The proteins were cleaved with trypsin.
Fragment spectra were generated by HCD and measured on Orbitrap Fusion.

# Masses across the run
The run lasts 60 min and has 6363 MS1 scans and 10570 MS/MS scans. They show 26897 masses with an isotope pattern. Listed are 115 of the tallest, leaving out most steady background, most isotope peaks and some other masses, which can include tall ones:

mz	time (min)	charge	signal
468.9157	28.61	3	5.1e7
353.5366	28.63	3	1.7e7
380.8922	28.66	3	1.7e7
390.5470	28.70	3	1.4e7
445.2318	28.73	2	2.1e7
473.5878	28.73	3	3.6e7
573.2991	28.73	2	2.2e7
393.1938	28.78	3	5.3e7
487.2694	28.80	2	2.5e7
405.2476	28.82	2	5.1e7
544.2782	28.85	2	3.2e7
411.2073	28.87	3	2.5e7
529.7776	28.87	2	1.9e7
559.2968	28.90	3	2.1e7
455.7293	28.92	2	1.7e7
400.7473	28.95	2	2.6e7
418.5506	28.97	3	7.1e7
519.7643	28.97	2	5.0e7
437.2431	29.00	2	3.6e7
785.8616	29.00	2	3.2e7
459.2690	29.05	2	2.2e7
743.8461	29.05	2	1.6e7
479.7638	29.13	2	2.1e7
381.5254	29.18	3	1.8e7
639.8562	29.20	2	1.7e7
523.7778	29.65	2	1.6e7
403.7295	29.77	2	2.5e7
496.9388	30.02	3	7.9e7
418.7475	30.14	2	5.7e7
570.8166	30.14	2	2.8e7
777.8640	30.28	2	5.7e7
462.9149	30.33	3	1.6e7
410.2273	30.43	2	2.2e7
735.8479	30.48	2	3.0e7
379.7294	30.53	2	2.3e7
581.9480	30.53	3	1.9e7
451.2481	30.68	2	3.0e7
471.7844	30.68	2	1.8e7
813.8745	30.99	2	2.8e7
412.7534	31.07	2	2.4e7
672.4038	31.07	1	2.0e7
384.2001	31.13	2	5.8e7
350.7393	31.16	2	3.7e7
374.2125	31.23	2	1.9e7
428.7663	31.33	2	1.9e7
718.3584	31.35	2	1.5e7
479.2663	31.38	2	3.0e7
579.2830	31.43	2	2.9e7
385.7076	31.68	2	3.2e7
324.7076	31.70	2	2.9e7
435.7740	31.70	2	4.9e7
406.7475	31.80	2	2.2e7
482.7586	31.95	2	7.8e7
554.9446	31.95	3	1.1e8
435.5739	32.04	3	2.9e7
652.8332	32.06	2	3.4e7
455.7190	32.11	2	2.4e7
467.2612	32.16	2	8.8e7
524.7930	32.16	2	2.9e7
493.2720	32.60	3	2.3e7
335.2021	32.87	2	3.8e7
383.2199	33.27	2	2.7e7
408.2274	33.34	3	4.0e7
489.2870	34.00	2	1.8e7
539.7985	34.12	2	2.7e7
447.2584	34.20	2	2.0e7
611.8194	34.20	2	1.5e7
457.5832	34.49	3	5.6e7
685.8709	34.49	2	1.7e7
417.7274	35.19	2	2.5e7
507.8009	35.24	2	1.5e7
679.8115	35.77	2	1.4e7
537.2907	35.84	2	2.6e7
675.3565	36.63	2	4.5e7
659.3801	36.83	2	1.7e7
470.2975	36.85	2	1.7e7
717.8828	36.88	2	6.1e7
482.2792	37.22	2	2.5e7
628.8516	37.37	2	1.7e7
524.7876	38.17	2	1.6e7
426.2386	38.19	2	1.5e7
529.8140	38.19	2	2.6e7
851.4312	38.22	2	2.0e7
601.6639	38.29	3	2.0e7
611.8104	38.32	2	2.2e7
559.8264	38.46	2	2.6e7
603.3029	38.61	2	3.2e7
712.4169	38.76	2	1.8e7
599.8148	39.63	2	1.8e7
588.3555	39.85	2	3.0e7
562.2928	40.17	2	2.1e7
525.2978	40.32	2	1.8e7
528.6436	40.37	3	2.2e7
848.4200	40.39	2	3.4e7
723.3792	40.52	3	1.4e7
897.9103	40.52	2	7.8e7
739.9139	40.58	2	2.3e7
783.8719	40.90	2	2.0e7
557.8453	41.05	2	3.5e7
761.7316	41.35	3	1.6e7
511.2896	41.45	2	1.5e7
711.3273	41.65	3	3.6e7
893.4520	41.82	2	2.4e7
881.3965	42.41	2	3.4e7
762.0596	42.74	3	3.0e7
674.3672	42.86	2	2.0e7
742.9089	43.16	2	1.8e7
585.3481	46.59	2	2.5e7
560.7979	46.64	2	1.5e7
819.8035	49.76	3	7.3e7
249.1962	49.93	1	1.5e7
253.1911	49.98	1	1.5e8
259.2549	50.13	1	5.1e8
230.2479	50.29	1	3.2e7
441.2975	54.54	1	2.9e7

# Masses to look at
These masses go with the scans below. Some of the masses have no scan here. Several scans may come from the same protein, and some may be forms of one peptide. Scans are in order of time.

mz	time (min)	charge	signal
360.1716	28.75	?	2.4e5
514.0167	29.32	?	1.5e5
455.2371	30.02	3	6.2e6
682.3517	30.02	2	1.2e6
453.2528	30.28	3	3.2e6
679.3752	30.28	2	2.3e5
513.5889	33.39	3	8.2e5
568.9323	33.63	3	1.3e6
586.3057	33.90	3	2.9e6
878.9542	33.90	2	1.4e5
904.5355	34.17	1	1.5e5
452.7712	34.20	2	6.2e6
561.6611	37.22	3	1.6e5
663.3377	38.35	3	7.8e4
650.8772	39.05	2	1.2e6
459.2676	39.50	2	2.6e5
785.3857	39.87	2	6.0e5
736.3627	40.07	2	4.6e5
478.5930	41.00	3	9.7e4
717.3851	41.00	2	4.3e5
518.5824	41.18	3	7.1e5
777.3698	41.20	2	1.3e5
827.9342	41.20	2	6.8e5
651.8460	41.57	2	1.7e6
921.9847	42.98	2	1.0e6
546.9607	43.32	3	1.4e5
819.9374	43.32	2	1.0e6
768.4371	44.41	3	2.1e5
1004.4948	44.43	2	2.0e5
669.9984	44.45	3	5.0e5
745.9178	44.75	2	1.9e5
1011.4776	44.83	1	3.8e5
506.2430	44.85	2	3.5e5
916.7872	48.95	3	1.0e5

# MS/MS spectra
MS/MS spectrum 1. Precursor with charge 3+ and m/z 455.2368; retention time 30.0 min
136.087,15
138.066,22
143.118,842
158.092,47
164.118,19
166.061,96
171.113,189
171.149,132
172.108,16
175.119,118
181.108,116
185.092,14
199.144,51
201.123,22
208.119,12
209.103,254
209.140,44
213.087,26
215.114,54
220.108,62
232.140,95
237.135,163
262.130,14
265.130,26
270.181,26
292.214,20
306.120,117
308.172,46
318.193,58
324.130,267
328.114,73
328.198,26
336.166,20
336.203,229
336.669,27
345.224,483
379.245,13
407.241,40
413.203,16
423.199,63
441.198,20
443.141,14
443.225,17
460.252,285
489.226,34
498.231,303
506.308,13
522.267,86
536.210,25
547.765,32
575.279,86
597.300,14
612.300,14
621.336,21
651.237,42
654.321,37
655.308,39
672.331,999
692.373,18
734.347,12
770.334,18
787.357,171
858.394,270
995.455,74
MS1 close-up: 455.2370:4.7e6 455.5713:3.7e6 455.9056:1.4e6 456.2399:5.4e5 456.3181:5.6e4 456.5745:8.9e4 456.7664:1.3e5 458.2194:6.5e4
Sequence: AVVVHADPDDLGR - 99%
Interpreted peaks: 143.118 a2+ | 158.092 y1-NH3+ | 171.113 b2+ | 171.149 int(VV-CO) | 175.119 y1+ | 181.108 int(HA-CO) | 185.092 int(DP-CO) | 199.144 int(VV) | 209.103 int(HA) | 209.140 int(VH-CO) | 213.087 int(DP) | 215.114 y2-NH3+ | 232.140 y2+ | 237.135 int(VH) | 270.181 b3+ | 308.172 int(VHA) | 324.130 int(HAD) | 328.114 int(DPD) | 328.198 y3-NH3+ | 336.203 int(VVH) | 336.669 y6++ | 345.224 y3+ | 407.241 int(VVHA) | 423.199 int(VHAD) | 441.198 int(PDDL) | 443.141 int(DPDD) | 443.225 y4-NH3+ | 460.252 y4+ | 489.226 y9-H2O++ | 498.231 y9++ | 506.308 b5+ | 547.765 y10++ | 575.279 y5+ | 597.300 y11++ | 654.321 y6-H2O+ | 655.308 y6-NH3+ | 672.331 y6+ | 692.373 b7+ | 770.334 y7-NH3+ | 787.357 y7+ | 858.394 y8+ | 995.455 y9+

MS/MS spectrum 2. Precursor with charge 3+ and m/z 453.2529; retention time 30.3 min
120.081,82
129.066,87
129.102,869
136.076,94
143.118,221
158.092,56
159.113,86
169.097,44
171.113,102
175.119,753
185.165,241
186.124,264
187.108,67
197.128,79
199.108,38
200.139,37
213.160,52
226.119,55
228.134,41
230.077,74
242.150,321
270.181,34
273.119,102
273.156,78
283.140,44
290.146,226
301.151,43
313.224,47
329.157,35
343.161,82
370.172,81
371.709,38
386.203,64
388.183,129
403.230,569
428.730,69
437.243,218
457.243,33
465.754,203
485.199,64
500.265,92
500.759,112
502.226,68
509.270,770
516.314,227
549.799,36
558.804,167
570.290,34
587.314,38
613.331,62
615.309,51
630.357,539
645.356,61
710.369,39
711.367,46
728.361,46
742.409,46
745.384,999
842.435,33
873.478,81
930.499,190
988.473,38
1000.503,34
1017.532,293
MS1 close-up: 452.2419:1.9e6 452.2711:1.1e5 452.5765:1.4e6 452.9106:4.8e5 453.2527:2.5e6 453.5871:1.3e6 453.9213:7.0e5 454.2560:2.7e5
Sequence: AGLVSGKDNIIDR - 99%
Interpreted peaks: 129.066 b2+ | 143.118 int(GL-CO) | 158.092 y1-NH3+ | 159.113 int(VS-CO) | 169.097 int(VS-H2O) | 171.113 int(GL) | 175.119 y1+ | 185.165 int(LV-CO) | 186.124 int(GK) | 187.108 int(VS) | 200.139 int(NI-CO) | 213.160 int(LV) | 228.134 int(NI) | 230.077 int(DN) | 242.150 b3+ | 270.181 int(GLV) | 273.119 y2-NH3+ | 273.156 int(SGK) | 290.146 y2+ | 301.151 int(GKD) | 343.161 int(DNI) | 386.203 y3-NH3+ | 388.183 int(SGKD) | 403.230 y3+ | 428.730 y7-NH3++ | 437.243 y7++ | 457.243 y8-NH3++ | 465.754 y8++ | 500.265 y9-H2O++ | 500.759 y9-NH3++ | 509.270 y9++ | 516.314 y4+ | 549.799 y10-H2O++ | 558.804 y10++ | 613.331 y5-NH3+ | 630.357 y5+ | 711.367 b8-NH3+ | 728.361 y6-NH3+ | 745.384 y6+ | 842.435 b9+ | 873.478 y7+ | 930.499 y8+ | 1000.503 y9-NH3+ | 1017.532 y9+

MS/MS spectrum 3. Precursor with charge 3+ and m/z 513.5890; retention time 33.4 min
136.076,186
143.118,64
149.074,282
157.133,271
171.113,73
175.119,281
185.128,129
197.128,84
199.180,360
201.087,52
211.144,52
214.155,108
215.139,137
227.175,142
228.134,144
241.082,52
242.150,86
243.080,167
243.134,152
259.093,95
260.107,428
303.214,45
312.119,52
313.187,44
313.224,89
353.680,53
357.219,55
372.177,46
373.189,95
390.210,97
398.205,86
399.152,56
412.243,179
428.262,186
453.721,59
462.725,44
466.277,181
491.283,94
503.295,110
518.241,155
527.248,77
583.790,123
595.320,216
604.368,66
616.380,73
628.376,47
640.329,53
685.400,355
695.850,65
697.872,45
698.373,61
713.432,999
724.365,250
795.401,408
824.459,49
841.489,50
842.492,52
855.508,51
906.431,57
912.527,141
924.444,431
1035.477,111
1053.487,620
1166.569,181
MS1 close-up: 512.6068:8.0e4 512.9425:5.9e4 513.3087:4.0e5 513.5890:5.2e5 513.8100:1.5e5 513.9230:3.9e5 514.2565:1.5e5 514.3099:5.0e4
Sequence: MQIIEEAEEYKR - 99%
Interpreted peaks: 136.076 imm(Y) | 175.119 y1+ | 199.180 int(II-CO) | 201.087 int(EA) | 214.155 int(QI-CO) | 215.139 int(IE-CO) | 227.175 int(II) | 241.082 int(EE-H2O) | 242.150 int(QI) | 243.080 b2-NH3+ | 243.134 int(IE) | 259.093 int(EE) | 260.107 b2+ | 303.214 y2+ | 353.680 y5-H2O++ | 372.177 int(IEE) | 373.189 b3+ | 398.205 y6++ | 453.721 y7-H2O++ | 462.725 y7++ | 466.277 y3+ | 518.241 y8-H2O++ | 527.248 y8++ | 583.790 y9++ | 595.320 y4+ | 640.329 y10++ | 695.850 y11-NH3++ | 724.365 y5+ | 795.401 y6+ | 906.431 y7-H2O+ | 924.444 y7+ | 1035.477 y8-H2O+ | 1053.487 y8+ | 1166.569 y9+

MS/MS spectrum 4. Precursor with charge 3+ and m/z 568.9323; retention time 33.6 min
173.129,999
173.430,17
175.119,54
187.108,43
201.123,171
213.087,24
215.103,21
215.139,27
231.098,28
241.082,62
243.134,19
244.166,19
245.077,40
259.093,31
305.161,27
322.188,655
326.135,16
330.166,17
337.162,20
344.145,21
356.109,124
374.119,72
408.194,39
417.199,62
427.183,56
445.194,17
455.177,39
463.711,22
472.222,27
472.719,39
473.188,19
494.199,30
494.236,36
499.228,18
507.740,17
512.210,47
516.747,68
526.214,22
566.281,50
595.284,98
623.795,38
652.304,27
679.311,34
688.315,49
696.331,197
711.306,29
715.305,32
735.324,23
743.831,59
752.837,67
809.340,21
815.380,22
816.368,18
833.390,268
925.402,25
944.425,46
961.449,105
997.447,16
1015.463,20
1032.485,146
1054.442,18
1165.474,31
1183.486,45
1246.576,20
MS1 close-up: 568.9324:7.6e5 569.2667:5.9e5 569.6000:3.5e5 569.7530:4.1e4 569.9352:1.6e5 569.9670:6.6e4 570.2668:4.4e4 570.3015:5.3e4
Sequence: SIEEDVAQHTTGDFR - 99%
Interpreted peaks: 173.129 a2+ | 175.119 y1+ | 187.108 int(DV-CO) | 201.123 b2+ | 215.103 int(DV) | 215.139 int(IE-CO) | 231.098 int(EE-CO) | 241.082 int(EE-H2O) | 243.134 int(IE) | 245.077 int(ED) | 259.093 int(EE) | 305.161 y2-NH3+ | 322.188 y2+ | 326.135 int(EDV-H2O) | 330.166 b3+ | 337.162 int(AQH) | 344.145 int(EDV) | 356.109 int(EED-H2O) | 374.119 int(EED) | 408.194 y7-H2O++ | 417.199 y7++ | 472.222 y8-H2O++ | 472.719 y8-NH3++ | 473.188 int(EEDV) | 494.236 y4+ | 507.740 y9-H2O++ | 516.747 y9++ | 566.281 y10++ | 595.284 y5+ | 623.795 y11++ | 679.311 y6-NH3+ | 688.315 y12++ | 696.331 y6+ | 743.831 y13-H2O++ | 752.837 y13++ | 815.380 y7-H2O+ | 816.368 y7-NH3+ | 833.390 y7+ | 944.425 y8-NH3+ | 961.449 y8+ | 1015.463 y9-NH3+ | 1032.485 y9+ | 1246.576 y11+

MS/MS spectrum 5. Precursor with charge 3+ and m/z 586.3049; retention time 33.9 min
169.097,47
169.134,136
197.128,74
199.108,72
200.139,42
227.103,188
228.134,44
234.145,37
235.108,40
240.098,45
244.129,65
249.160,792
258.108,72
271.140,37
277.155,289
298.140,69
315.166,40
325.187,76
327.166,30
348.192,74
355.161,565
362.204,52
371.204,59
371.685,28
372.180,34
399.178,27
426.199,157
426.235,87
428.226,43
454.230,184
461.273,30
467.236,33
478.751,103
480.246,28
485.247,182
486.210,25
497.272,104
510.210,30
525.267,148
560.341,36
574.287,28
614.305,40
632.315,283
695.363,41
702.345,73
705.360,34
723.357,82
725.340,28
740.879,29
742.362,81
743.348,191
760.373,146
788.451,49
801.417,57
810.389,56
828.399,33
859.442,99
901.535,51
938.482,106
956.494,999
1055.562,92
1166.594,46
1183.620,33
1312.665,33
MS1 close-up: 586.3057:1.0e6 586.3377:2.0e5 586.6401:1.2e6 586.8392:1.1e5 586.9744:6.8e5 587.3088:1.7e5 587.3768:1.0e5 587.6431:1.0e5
Sequence: YIAPEQVPVQFGGHSK - 99%
Interpreted peaks: 169.097 int(AP) | 169.134 int(VP-CO) | 197.128 int(VP) | 199.108 int(PE-CO) | 200.139 int(QV-CO) | 227.103 int(PE) | 228.134 int(QV) | 234.145 y2+ | 240.098 int(EQ-H2O) | 249.160 a2+ | 258.108 int(EQ) | 277.155 b2+ | 298.140 int(APE) | 325.187 int(QVP) | 348.192 b3+ | 355.161 int(PEQ) | 371.204 y3+ | 371.685 y7-H2O++ | 372.180 y7-NH3++ | 399.178 int(FGGH) | 426.199 int(APEQ) | 428.226 y4+ | 454.230 int(PEQV) | 467.236 y5-H2O+ | 478.751 y9++ | 485.247 y5+ | 574.287 b5+ | 614.305 y6-H2O+ | 632.315 y6+ | 702.345 b6+ | 705.360 y13++ | 740.879 y14++ | 742.362 y7-H2O+ | 743.348 y7-NH3+ | 760.373 y7+ | 801.417 b7+ | 859.442 y8+ | 938.482 y9-H2O+ | 956.494 y9+ | 1055.562 y10+ | 1166.594 y11-NH3+ | 1183.620 y11+ | 1312.665 y12+

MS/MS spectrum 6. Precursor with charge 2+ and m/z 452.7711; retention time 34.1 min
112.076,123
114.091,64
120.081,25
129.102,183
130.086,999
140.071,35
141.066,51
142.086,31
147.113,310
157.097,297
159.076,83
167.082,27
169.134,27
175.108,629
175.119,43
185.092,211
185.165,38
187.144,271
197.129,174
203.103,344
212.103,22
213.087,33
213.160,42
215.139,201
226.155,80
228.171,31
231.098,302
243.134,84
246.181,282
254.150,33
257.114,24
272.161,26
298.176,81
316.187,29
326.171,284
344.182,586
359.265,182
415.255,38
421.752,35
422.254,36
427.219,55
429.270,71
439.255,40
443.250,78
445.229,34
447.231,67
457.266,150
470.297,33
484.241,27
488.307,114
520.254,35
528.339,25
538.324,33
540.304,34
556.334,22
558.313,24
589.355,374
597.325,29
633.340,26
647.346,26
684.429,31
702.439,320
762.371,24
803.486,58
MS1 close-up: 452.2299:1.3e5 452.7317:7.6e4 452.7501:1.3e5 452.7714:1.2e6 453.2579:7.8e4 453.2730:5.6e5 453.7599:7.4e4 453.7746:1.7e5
Sequence: TTLTELVK - 99%
Interpreted peaks: 129.102 y1-H2O+ | 130.086 y1-NH3+ | 147.113 y1+ | 175.108 a2+ | 185.092 b2-H2O+ | 185.165 int(LV-CO) | 187.144 int(TL-CO) | 197.129 int(TL-H2O) | 203.103 b2+ | 213.087 int(TE-H2O) | 213.160 int(LV) | 215.139 int(TL) | 228.171 y2-H2O+ | 231.098 int(TE) | 243.134 int(EL) | 246.181 y2+ | 298.176 b3-H2O+ | 316.187 b3+ | 326.171 int(LTE-H2O) | 344.182 int(LTE) | 359.265 y3+ | 443.250 int(TELV) | 445.229 int(TLTE) | 457.266 int(LTEL) | 470.297 y4-H2O+ | 488.307 y4+ | 589.355 y5+ | 684.429 y6-H2O+ | 702.439 y6+ | 803.486 y7+

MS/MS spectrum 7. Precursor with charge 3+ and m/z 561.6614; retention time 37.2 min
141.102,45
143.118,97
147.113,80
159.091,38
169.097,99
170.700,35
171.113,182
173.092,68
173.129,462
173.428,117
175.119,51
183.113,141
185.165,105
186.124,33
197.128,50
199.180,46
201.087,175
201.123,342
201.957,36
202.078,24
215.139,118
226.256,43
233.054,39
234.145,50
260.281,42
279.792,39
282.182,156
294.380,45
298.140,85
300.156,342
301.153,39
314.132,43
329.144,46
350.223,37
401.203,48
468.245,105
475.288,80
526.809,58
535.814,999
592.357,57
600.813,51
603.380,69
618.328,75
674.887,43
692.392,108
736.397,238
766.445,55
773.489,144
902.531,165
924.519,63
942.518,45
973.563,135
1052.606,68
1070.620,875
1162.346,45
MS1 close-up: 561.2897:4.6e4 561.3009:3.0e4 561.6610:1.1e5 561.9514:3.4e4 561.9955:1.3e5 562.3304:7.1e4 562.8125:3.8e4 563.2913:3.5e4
Sequence: VTVAEIPAEGLKGLGTK - 99%
Interpreted peaks: 141.102 int(PA-CO) | 143.118 int(VA-CO) | 147.113 y1+ | 169.097 int(PA) | 171.113 int(VA) | 173.092 int(AE-CO) | 173.129 a2+ | 183.113 b2-H2O+ | 186.124 int(KG) | 201.087 int(AE) | 201.123 b2+ | 282.182 b3-H2O+ | 298.140 int(PAE) | 300.156 int(VAE) | 350.223 y7-NH3++ | 401.203 int(TVAE) | 468.245 int(PAEGL) | 475.288 y5+ | 526.809 y11-H2O++ | 535.814 y11++ | 592.357 y12++ | 603.380 y6+ | 692.392 y14++ | 773.489 y8+ | 902.531 y9+ | 973.563 y10+ | 1052.606 y11-H2O+ | 1070.620 y11+

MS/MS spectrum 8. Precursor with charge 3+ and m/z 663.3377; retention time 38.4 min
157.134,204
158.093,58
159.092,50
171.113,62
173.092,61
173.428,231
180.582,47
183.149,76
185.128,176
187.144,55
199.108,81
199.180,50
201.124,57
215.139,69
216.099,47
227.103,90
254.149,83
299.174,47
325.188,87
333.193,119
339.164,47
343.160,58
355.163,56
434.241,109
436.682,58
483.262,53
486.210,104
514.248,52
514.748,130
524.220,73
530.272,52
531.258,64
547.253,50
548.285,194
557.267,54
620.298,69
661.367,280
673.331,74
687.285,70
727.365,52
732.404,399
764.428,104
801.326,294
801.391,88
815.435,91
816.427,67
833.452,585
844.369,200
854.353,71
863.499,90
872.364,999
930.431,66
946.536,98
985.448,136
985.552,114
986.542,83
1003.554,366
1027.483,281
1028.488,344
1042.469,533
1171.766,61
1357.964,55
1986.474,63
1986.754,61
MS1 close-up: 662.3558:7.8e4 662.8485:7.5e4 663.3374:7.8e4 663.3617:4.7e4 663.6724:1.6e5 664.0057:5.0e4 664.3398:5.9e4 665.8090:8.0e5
Sequence: NAYHGGSGGALGLTALNTWK - 99%
Interpreted peaks: 157.134 int(AL-CO) | 158.093 a2+ | 159.092 imm(W) | 171.113 int(LG) | 173.092 int(TA) | 185.128 int(AL) | 187.144 int(LT-CO) | 215.139 int(LT) | 216.099 int(NT) | 299.174 int(ALN) | 333.193 y2+ | 434.241 y3+ | 436.682 b10++ | 486.210 b4+ | 530.272 y4-H2O+ | 531.258 y4-NH3+ | 548.285 y4+ | 661.367 y5+ | 687.285 b7+ | 732.404 y6+ | 801.326 b9+ | 815.435 y7-H2O+ | 816.427 y7-NH3+ | 833.452 y7+ | 844.369 a10+ | 854.353 b10-H2O+ | 872.364 b10+ | 946.536 y8+ | 985.448 b11+ | 985.552 y9-H2O+ | 1003.554 y9+ | 1042.469 b12+

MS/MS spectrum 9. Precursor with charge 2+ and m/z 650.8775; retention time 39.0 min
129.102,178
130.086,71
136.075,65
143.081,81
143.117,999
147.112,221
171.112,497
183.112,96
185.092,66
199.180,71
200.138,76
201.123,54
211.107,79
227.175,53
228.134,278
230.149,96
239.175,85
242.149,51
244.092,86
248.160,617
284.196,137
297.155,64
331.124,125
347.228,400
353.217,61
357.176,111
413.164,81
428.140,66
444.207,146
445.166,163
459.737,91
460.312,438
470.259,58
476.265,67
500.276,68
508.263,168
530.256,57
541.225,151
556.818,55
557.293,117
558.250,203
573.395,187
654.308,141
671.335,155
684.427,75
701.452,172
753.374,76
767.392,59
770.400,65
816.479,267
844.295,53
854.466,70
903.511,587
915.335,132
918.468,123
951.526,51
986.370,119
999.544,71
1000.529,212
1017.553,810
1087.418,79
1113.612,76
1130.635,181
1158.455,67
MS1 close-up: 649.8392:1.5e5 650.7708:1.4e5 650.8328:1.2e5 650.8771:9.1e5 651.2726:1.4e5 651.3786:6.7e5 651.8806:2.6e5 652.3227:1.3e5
Sequence: GLLNSDQVLLTK - 98%
Interpreted peaks: 129.102 y1-H2O+ | 130.086 y1-NH3+ | 143.117 a2+ | 147.112 y1+ | 171.112 b2+ | 199.180 int(LL-CO) | 200.138 int(LN-CO) | 227.175 int(LL) | 228.134 int(LN) | 230.149 y2-H2O+ | 244.092 int(DQ) | 248.160 y2+ | 284.196 b3+ | 331.124 int(SDQ) | 445.166 int(NSDQ) | 500.276 y9-H2O++ | 556.818 y10-H2O++ | 573.395 y5+ | 684.427 y6-NH3+ | 701.452 y6+ | 816.479 y7+ | 903.511 y8+ | 999.544 y9-H2O+ | 1000.529 y9-NH3+ | 1017.553 y9+ | 1113.612 y10-NH3+ | 1130.635 y10+

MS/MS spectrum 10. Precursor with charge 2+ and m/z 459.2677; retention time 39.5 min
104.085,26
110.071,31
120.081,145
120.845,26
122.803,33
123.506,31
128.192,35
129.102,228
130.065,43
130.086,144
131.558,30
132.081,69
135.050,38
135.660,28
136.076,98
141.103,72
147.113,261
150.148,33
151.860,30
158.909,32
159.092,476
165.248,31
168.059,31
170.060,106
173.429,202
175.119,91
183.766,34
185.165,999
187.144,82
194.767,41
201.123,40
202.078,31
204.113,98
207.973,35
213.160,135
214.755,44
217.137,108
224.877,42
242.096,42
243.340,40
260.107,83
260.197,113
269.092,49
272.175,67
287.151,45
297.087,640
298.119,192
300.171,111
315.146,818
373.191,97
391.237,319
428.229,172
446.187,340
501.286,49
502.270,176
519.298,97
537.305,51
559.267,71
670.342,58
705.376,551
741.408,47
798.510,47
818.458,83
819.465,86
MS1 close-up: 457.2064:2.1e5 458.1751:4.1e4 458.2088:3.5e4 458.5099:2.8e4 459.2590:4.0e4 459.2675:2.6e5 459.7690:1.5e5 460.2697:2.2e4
Sequence: VIWQMIK - 98%
Interpreted peaks: 129.102 y1-H2O+ | 130.086 y1-NH3+ | 147.113 y1+ | 159.092 imm(W) | 185.165 a2+ | 213.160 b2+ | 260.197 y2+ | 373.191 int(QMI) | 391.237 y3+ | 428.229 int(IWQ) | 446.187 int(WQM) | 501.286 y4-H2O+ | 502.270 y4-NH3+ | 519.298 y4+ | 559.267 int(IWQM) | 705.376 y5+ | 818.458 y6+ | 819.465 y6+ iso1

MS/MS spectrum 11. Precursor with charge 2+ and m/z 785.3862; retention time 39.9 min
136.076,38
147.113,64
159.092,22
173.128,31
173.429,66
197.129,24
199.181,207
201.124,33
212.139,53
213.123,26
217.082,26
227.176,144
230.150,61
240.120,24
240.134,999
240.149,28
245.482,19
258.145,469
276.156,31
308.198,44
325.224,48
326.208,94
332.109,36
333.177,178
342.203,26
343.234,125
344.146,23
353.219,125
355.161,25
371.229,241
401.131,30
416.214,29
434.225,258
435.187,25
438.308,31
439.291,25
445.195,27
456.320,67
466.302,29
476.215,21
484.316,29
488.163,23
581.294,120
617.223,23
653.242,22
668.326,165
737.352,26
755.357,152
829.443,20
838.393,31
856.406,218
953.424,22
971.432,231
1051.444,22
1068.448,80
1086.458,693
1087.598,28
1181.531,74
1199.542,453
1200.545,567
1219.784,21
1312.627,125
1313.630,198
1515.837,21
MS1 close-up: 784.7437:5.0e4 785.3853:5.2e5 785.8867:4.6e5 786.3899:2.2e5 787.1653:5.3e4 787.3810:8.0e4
Sequence: ASVLLDDTSSFTGEK - 99%
Interpreted peaks: 147.113 y1+ | 199.181 int(LL-CO) | 217.082 int(DT) | 227.176 int(LL) | 230.150 a3+ | 240.134 b3-H2O+ | 258.145 b3+ | 276.156 y2+ | 332.109 int(DDT) | 333.177 y3+ | 342.203 int(LLD) | 343.234 a4+ | 344.146 int(LDD) | 353.219 b4-H2O+ | 371.229 b4+ | 416.214 y4-H2O+ | 434.225 y4+ | 435.187 int(FTGE) | 445.195 int(LDDT) | 456.320 a5+ | 466.302 b5-H2O+ | 484.316 b5+ | 581.294 y5+ | 668.326 y6+ | 737.352 y7-H2O+ | 755.357 y7+ | 838.393 y8-H2O+ | 856.406 y8+ | 953.424 y9-H2O+ | 971.432 y9+ | 1068.448 y10-H2O+ | 1086.458 y10+ | 1181.531 y11-H2O+ | 1199.542 y11+ | 1200.545 y11+ iso1 | 1312.627 y12+ | 1313.630 y12+ iso1

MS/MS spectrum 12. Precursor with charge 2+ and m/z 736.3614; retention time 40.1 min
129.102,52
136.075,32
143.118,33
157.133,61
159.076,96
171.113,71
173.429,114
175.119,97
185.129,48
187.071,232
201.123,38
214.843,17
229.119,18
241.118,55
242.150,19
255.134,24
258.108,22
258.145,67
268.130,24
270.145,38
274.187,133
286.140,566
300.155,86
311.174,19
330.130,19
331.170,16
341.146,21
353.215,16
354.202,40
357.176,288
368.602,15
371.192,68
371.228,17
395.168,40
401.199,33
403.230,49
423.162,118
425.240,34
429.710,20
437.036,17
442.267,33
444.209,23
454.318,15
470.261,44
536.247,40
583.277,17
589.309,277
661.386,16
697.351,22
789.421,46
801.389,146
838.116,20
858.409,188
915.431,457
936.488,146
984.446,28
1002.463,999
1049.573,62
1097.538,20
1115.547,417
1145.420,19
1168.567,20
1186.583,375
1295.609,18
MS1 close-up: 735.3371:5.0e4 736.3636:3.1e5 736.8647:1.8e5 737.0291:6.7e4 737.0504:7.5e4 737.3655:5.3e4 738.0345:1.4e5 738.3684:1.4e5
Sequence: DAVALSGGPDWEVR - 99%
Interpreted peaks: 143.118 int(AV-CO) | 157.133 int(AL-CO) | 159.076 a2+ | 171.113 int(AV) | 175.119 y1+ | 185.129 int(AL) | 187.071 b2+ | 201.123 int(LS) | 229.119 int(EV) | 242.150 int(AVA) | 258.145 a3+ | 268.130 b3-H2O+ | 274.187 y2+ | 286.140 b3+ | 357.176 b4+ | 371.228 int(VALS) | 403.230 y3+ | 429.710 y7++ | 442.267 a5+ | 470.261 b5+ | 589.309 y4+ | 801.389 y6+ | 858.409 y7+ | 915.431 y8+ | 984.446 y9-H2O+ | 1002.463 y9+ | 1097.538 y10-H2O+ | 1115.547 y10+ | 1168.567 y11-H2O+ | 1186.583 y11+

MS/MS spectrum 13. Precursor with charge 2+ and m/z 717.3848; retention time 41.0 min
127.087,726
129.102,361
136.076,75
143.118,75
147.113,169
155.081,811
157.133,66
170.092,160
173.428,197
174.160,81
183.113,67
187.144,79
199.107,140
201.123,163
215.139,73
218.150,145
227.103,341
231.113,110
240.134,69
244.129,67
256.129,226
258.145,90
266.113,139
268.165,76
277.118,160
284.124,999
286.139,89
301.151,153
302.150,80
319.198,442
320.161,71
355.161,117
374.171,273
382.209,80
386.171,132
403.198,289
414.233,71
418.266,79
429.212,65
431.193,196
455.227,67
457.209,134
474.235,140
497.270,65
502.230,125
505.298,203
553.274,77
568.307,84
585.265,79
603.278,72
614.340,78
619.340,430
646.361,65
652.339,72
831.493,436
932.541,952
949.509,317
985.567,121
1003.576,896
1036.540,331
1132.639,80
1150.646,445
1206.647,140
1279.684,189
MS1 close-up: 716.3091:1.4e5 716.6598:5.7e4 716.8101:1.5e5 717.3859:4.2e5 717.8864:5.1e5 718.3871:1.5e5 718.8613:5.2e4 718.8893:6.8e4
Sequence: GPEFATIVNSVTAK - 99%
Interpreted peaks: 127.087 a2+ | 129.102 y1-H2O+ | 147.113 y1+ | 155.081 b2+ | 187.144 int(TI-CO) | 199.107 int(PE-CO) | 201.123 y2-NH3+ | 215.139 int(TI) | 218.150 y2+ | 227.103 int(PE) | 256.129 a3+ | 266.113 b3-H2O+ | 277.118 int(EF) | 284.124 b3+ | 301.151 int(VNS) | 302.150 int(FAT-H2O) | 319.198 y3+ | 320.161 int(FAT) | 374.171 int(PEF) | 403.198 a4+ | 414.233 int(IVNS) | 418.266 y4+ | 431.193 b4+ | 474.235 a5+ | 502.230 b5+ | 505.298 y5+ | 585.265 b6-H2O+ | 603.278 b6+ | 619.340 y6+ | 831.493 y8+ | 932.541 y9+ | 985.567 y10-H2O+ | 1003.576 y10+ | 1132.639 y11-H2O+ | 1150.646 y11+ | 1279.684 y12+

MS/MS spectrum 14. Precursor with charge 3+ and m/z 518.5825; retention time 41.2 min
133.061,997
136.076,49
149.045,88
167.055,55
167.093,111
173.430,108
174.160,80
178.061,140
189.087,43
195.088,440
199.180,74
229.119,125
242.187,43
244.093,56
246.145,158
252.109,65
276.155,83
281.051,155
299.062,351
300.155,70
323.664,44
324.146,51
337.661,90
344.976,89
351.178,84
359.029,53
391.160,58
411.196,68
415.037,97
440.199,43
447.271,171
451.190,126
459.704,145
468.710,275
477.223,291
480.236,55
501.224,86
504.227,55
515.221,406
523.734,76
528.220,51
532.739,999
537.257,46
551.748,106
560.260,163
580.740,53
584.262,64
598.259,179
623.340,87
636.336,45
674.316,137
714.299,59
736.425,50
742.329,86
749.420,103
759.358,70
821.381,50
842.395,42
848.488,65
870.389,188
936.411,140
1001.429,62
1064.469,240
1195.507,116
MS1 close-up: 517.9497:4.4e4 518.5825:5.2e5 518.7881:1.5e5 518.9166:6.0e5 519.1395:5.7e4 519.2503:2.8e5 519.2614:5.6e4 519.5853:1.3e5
Sequence: GHGVWHFDQMLLN - 99%
Interpreted peaks: 133.061 y1+ | 167.093 a2+ | 195.088 b2+ | 229.119 y2-NH3+ | 244.093 int(DQ) | 246.145 y2+ | 252.109 b3+ | 324.146 int(WH) | 337.661 b6++ | 351.178 b4+ | 391.160 int(FDQ) | 411.196 b7++ | 459.704 b8-H2O++ | 468.710 b8++ | 480.236 int(HGVW) | 523.734 b9-H2O++ | 528.220 int(HFDQ) | 532.739 b9++ | 537.257 b5+ | 598.259 b10++ | 674.316 b6+ | 821.381 b7+ | 936.411 b8+ | 1064.469 b9+ | 1195.507 b10+

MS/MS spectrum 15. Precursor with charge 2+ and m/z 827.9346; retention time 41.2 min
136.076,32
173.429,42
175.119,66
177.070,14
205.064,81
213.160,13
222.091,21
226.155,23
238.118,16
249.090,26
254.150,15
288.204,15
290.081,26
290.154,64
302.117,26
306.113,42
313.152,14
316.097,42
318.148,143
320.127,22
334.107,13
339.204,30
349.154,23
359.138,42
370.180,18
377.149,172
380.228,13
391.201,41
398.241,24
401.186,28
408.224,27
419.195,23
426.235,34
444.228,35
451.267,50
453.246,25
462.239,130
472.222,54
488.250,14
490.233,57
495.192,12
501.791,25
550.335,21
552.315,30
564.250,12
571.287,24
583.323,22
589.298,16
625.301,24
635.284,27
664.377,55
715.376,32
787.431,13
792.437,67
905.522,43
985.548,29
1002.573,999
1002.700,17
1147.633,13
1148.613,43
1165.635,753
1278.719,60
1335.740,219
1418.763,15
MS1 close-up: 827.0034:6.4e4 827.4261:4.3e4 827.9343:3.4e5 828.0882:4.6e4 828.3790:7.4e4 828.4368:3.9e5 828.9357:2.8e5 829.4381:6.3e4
Sequence: ATM(+15.99)GIYPLQNVYIR - 99%
Interpreted peaks: 136.076 imm(Y) | 175.119 y1+ | 177.070 int(M(+15.99)G-CO) | 205.064 int(M(+15.99)G) | 249.090 int(TM(+15.99)) | 288.204 y2+ | 302.117 b3-H2O+ | 306.113 int(TM(+15.99)G) | 313.152 b4-CH4SO+ | 318.148 int(M(+15.99)GI) | 320.127 b3+ | 339.204 int(PLQ) | 349.154 a4+ | 359.138 b4-H2O+ | 377.149 b4+ | 419.195 int(TM(+15.99)GI) | 426.235 b5-CH4SO+ | 451.267 y3+ | 453.246 int(PLQN) | 462.239 a5+ | 472.222 b5-H2O+ | 490.233 b5+ | 501.791 y8++ | 550.335 y4+ | 552.315 int(PLQNV) | 583.323 y9++ | 589.298 b6-CH4SO+ | 635.284 b6-H2O+ | 664.377 y5+ | 715.376 int(PLQNVY) | 792.437 y6+ | 905.522 y7+ | 985.548 y8-NH3+ | 1002.573 y8+ | 1148.613 y9-NH3+ | 1165.635 y9+ | 1278.719 y10+ | 1335.740 y11+

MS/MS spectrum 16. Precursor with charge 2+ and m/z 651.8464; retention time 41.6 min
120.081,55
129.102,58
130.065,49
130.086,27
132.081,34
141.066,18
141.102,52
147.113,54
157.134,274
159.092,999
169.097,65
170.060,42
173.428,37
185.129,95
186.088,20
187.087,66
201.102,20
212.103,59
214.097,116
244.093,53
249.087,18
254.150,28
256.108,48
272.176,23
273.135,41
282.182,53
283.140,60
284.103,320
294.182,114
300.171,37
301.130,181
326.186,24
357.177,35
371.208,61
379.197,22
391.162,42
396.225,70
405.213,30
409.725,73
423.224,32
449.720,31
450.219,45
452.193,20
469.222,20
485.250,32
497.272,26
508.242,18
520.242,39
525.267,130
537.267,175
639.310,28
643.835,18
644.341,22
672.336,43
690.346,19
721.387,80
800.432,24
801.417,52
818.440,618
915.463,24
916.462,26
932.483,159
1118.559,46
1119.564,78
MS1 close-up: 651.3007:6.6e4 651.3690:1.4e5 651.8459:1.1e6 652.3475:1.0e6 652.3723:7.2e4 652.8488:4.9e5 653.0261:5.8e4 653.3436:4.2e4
Sequence: ALWNPAINEFK - 99%
Interpreted peaks: 120.081 imm(F) | 129.102 y1-H2O+ | 130.086 y1-NH3+ | 141.102 int(PA-CO) | 147.113 y1+ | 157.134 a2+ | 159.092 imm(W) | 169.097 int(PA) | 185.129 b2+ | 212.103 int(NP) | 244.093 int(NE) | 272.176 int(LW-CO) | 273.135 int(WN-CO) | 282.182 int(PAI) | 283.140 int(NPA) | 294.182 y2+ | 300.171 int(LW) | 301.130 int(WN) | 357.177 int(INE) | 371.208 b3+ | 391.162 int(NEF) | 396.225 int(NPAI) | 405.213 y3-H2O+ | 409.725 y7++ | 423.224 y3+ | 469.222 int(WNPA) | 485.250 b4+ | 520.242 y4-NH3+ | 525.267 int(PAINE) | 537.267 y4+ | 672.336 int(PAINEF) | 721.387 y6+ | 800.432 y7-H2O+ | 801.417 y7-NH3+ | 818.440 y7+ | 915.463 y8-NH3+ | 916.462 y8-NH3+ iso1 | 932.483 y8+ | 1118.559 y9+

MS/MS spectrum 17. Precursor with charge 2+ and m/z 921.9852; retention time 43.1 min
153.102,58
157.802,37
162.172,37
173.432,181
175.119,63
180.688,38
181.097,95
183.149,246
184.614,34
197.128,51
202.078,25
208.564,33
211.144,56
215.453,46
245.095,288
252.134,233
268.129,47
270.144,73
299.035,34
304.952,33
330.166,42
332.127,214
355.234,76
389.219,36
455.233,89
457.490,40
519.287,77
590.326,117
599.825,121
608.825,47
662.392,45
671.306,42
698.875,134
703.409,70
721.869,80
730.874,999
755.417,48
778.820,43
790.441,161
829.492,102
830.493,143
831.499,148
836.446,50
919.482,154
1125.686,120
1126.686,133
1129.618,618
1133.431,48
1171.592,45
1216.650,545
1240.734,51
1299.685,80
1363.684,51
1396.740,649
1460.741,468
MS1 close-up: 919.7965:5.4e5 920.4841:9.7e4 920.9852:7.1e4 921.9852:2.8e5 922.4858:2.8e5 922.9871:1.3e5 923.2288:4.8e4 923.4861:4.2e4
Sequence: ATPLPM(+15.99)SPLESLASSAVR - 99%
Interpreted peaks: 175.119 y1+ | 183.149 int(PL-CO) | 211.144 int(PL) | 245.095 int(PM(+15.99)) | 252.134 b3-H2O+ | 270.144 b3+ | 330.166 int(LES) | 332.127 int(PM(+15.99)S) | 455.233 int(PLPM(+15.99)) | 519.287 y5+ | 590.326 y6+ | 599.825 y12-H2O++ | 608.825 y12++ | 671.306 int(PM(+15.99)SPLE) | 698.875 y14-CH4SO++ | 703.409 y7+ | 721.869 y14-H2O++ | 730.874 y14++ | 790.441 y8+ | 919.482 y9+ | 1129.618 y11+ | 1216.650 y12+ | 1299.685 y13-CH4SO+ | 1363.684 y13+ | 1396.740 y14-CH4SO+ | 1460.741 y14+

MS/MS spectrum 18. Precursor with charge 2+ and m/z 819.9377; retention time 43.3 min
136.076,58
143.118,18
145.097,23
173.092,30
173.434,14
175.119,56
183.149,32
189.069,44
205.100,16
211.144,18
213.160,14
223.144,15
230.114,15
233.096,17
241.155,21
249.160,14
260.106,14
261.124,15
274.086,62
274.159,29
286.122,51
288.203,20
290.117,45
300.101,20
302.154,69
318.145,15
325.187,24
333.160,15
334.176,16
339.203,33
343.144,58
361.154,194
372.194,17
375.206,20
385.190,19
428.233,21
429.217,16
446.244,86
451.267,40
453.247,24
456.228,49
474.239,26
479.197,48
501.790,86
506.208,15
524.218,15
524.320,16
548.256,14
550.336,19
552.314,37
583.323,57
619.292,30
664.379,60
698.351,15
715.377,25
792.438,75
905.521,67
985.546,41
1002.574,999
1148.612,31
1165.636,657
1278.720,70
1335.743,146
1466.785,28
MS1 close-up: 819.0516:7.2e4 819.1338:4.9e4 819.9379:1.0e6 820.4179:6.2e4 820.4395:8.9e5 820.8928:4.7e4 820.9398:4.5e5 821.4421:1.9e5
Against scan 15, this peptide measures about 15.99 Da lighter. The peaks in common include scan 15's y6+, y7+, y8+, y8++, y9+, y9++, y10+ and y11+. Shifted by that mass: scan 15's b4+ to 361.154, b5+ to 474.239.
Sequence: ATMGIYPLQNVYIR - 99%
Interpreted peaks: 136.076 imm(Y) | 145.097 a2+ | 173.092 b2+ | 175.119 y1+ | 183.149 int(PL-CO) | 189.069 int(MG) | 205.100 int(TM-CO) | 211.144 int(PL) | 233.096 int(TM) | 261.124 int(YP) | 286.122 b3-H2O+ | 288.203 y2+ | 290.117 int(TMG) | 302.154 int(MGI) | 333.160 a4+ | 334.176 int(GIY) | 339.203 int(PLQ) | 343.144 b4-H2O+ | 361.154 b4+ | 446.244 a5+ | 451.267 y3+ | 453.247 int(PLQN) | 456.228 b5-H2O+ | 474.239 b5+ | 501.790 y8++ | 550.336 y4+ | 552.314 int(PLQNV) | 583.323 y9++ | 619.292 b6-H2O+ | 664.379 y5+ | 715.377 int(PLQNVY) | 792.438 y6+ | 905.521 y7+ | 985.546 y8-NH3+ | 1002.574 y8+ | 1148.612 y9-NH3+ | 1165.636 y9+ | 1278.720 y10+ | 1335.743 y11+ | 1466.785 y12+

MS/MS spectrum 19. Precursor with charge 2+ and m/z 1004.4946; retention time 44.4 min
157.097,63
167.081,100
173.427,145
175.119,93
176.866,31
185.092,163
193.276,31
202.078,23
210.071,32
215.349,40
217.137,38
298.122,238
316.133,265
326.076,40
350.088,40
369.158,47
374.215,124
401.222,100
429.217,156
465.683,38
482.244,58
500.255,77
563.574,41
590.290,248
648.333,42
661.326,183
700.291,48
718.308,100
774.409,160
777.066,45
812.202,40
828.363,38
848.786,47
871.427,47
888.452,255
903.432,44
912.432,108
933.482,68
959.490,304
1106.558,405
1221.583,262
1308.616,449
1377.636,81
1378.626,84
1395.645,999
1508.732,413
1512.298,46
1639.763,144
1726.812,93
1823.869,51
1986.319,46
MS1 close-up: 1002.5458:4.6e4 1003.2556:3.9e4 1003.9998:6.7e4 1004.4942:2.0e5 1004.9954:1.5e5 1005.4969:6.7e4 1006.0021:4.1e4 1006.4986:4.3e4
Sequence: IAPSMLSSDFANLASEAQR - 99%
Interpreted peaks: 157.097 int(PS-CO) | 167.081 int(PS-H2O) | 175.119 y1+ | 185.092 int(PS) | 298.122 int(PSM-H2O) | 316.133 int(PSM) | 374.215 y3+ | 429.217 int(PSML) | 482.244 b5-H2O+ | 500.255 b5+ | 590.290 y5+ | 661.326 y6+ | 774.409 y7+ | 871.427 y8-NH3+ | 888.452 y8+ | 903.432 y17-H2O++ | 912.432 y17++ | 959.490 y9+ | 1106.558 y10+ | 1221.583 y11+ | 1308.616 y12+ | 1377.636 y13-H2O+ | 1378.626 y13-NH3+ | 1395.645 y13+ | 1508.732 y14+ | 1639.763 y15+ | 1726.812 y16+ | 1823.869 y17+

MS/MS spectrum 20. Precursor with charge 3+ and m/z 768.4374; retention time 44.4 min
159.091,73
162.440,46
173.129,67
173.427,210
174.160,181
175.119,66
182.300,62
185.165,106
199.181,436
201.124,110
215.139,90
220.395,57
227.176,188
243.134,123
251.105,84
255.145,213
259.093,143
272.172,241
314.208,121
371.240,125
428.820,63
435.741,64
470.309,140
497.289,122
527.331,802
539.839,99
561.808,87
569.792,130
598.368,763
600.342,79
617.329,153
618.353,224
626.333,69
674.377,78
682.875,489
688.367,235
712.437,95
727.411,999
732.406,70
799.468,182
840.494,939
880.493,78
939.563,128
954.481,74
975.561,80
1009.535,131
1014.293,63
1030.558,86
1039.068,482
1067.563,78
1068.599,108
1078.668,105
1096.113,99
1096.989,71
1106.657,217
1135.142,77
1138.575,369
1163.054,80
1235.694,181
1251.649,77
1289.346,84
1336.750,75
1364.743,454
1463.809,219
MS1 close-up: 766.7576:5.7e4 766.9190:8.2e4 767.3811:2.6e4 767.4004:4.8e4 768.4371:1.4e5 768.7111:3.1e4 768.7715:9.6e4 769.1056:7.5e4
Sequence: LLSIERSPPIEEVIQ(+0.98)AGVVPR - 99%
Interpreted peaks: 173.129 int(LS-CO) | 175.119 y1+ | 199.181 a2+ | 201.124 int(LS) | 215.139 int(IE-CO) | 227.176 b2+ | 243.134 int(IE) | 255.145 y2-NH3+ | 259.093 int(EE) | 272.172 y2+ | 314.208 b3+ | 371.240 y3+ | 470.309 y4+ | 497.289 b9++ | 527.331 y5+ | 598.368 y6+ | 618.353 b11++ | 682.875 b12++ | 712.437 b6+ | 727.411 y7+ | 732.406 b13++ | 799.468 b7+ | 840.494 y8+ | 939.563 y9+ | 975.561 b9-H2O+ | 1030.558 y19-NH3++ | 1039.068 y19++ | 1068.599 y10+ | 1078.668 a10+ | 1106.657 b10+ | 1235.694 b11+ | 1336.750 a12+ | 1364.743 b12+ | 1463.809 b13+

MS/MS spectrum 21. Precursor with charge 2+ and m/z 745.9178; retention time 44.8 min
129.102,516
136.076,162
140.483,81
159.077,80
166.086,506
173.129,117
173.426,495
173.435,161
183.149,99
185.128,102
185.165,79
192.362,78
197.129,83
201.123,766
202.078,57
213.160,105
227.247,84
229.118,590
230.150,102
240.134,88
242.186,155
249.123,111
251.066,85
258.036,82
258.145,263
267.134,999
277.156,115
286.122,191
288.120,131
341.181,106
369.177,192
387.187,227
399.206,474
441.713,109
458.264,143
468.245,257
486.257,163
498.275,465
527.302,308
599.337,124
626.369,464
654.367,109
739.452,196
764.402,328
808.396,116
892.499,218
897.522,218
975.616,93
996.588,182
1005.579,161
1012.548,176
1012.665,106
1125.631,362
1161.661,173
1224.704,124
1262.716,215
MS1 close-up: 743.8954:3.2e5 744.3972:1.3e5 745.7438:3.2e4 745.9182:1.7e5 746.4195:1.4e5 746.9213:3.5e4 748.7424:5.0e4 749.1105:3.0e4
Sequence: VETGVLKPGMLVTF - 99%
Interpreted peaks: 159.077 int(TG) | 166.086 y1+ | 185.165 int(VL-CO) | 201.123 a2+ | 213.160 int(VL) | 229.118 b2+ | 240.134 int(TGV-H2O) | 242.186 int(LK) | 249.123 y2-H2O+ | 258.145 int(TGV) | 267.134 y2+ | 286.122 int(PGM) | 288.120 int(ETG) | 369.177 b4-H2O+ | 387.187 b4+ | 399.206 int(PGML) | 458.264 a5+ | 468.245 b5-H2O+ | 486.257 b5+ | 498.275 int(PGMLV) | 599.337 b6+ | 654.367 b13-H2O++ | 764.402 y7+ | 892.499 y8+ | 1005.579 y9+ | 1012.548 b10+ | 1125.631 b11+ | 1161.661 y11+ | 1224.704 b12+ | 1262.716 y12+

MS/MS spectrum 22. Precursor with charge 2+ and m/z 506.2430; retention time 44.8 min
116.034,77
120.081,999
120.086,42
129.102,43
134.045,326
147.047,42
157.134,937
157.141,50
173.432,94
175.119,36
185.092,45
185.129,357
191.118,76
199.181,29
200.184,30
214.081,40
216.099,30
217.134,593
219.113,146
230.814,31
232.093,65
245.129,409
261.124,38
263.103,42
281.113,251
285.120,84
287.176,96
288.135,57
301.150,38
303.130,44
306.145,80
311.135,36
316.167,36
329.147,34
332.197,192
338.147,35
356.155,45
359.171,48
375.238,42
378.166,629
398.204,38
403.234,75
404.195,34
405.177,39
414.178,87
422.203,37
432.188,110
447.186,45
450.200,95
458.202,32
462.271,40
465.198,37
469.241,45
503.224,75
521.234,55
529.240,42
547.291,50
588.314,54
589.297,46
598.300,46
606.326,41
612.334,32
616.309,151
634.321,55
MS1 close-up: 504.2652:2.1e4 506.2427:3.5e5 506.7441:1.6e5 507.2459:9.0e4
Sequence: AIFASGSPFD - 99%
From: Malic enzyme (BVRB_9g224840, A0A0J8B665)
Interpreted peaks: 116.034 y1-H2O+ | 120.081 imm(F) | 134.045 y1+ | 157.134 a2+ | 185.092 int(SP) | 185.129 b2+ | 191.118 int(FA-CO) | 214.081 int(SGS-H2O) | 216.099 int(ASG) | 217.134 int(PF-CO) | 219.113 int(FA) | 232.093 int(SGS) | 245.129 int(PF) | 263.103 y2-H2O+ | 281.113 y2+ | 288.135 int(FAS-H2O) | 303.130 int(ASGS) | 306.145 int(FAS) | 329.147 int(SGSP) | 332.197 b3+ | 375.238 a4+ | 378.166 y3+ | 403.234 b4+ | 447.186 y4-H2O+ | 465.198 y4+ | 547.291 b6+ | 606.326 a7+ | 616.309 b7-H2O+ | 634.321 b7+

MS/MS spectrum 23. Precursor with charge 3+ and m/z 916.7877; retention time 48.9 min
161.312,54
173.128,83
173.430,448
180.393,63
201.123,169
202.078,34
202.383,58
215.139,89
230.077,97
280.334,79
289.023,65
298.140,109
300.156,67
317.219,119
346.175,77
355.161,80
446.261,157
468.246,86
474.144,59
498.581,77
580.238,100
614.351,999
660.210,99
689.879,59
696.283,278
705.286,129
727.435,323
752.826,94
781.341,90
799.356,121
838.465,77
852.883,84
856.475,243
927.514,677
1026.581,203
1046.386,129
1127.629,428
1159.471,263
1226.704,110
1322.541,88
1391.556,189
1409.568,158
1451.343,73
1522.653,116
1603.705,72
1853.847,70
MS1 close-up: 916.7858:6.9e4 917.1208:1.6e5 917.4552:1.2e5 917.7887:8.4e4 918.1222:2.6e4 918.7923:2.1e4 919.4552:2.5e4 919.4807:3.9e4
Sequence: NDDEDAKEELYSLVTVAEIPAEGLK - 99%
Interpreted peaks: 173.128 int(SL-CO) | 201.123 int(SL) | 230.077 b2+ | 298.140 int(PAE) | 300.156 int(VAE) | 317.219 y3+ | 355.161 int(PAEG) | 446.261 y4+ | 468.246 int(PAEGL) | 474.144 b4+ | 580.238 b10++ | 614.351 y6+ | 660.210 b6+ | 696.283 b12-H2O++ | 705.286 b12++ | 727.435 y7+ | 752.826 b13-H2O++ | 838.465 y8-H2O+ | 852.883 b15-H2O++ | 856.475 y8+ | 927.514 y9+ | 1026.581 y10+ | 1046.386 b9+ | 1127.629 y11+ | 1159.471 b10+ | 1226.704 y12+ | 1322.541 b11+ | 1391.556 b12-H2O+ | 1409.568 b12+ | 1522.653 b13+ | 1603.705 b14-H2O+

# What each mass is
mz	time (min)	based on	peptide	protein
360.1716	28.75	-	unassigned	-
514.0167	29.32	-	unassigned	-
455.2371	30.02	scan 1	AVVVHADPDDLGR	-
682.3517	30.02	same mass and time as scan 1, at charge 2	AVVVHADPDDLGR	-
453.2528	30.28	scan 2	AGLVSGKDNIIDR	-
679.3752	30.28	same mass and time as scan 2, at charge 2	AGLVSGKDNIIDR	-
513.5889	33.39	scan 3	MQIIEEAEEYKR	-
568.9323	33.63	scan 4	SIEEDVAQHTTGDFR	-
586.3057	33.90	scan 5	YIAPEQVPVQFGGHSK	-
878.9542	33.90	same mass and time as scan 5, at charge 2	YIAPEQVPVQFGGHSK	-
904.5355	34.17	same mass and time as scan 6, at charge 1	TTLTELVK	-
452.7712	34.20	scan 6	TTLTELVK	-
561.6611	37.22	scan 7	VTVAEIPAEGLKGLGTK	-
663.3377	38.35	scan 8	NAYHGGSGGALGLTALNTWK	-
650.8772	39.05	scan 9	GLLNSDQVLLTK	-
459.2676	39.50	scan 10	VIWQMIK	-
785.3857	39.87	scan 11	ASVLLDDTSSFTGEK	-
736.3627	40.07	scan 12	DAVALSGGPDWEVR	-
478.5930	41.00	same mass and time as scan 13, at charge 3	GPEFATIVNSVTAK	-
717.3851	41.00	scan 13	GPEFATIVNSVTAK	-
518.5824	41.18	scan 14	GHGVWHFDQMLLN	-
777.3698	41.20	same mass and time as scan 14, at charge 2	GHGVWHFDQMLLN	-
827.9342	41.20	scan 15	ATM(+15.99)GIYPLQNVYIR	-
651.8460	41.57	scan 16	ALWNPAINEFK	-
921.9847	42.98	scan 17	ATPLPM(+15.99)SPLESLASSAVR	-
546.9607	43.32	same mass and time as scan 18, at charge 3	ATMGIYPLQNVYIR	-
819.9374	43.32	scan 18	ATMGIYPLQNVYIR	-
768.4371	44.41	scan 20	LLSIERSPPIEEVIQ(+0.98)AGVVPR	-
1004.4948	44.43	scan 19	IAPSMLSSDFANLASEAQR	-
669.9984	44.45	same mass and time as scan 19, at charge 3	IAPSMLSSDFANLASEAQR	-
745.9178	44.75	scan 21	VETGVLKPGMLVTF	-
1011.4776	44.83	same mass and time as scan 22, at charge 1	AIFASGSPFD	Malic enzyme (A0A0J8B665)
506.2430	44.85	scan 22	AIFASGSPFD	Malic enzyme (A0A0J8B665)
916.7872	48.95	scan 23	NDDEDAKEELYSLVTVAEIPAEGLK	-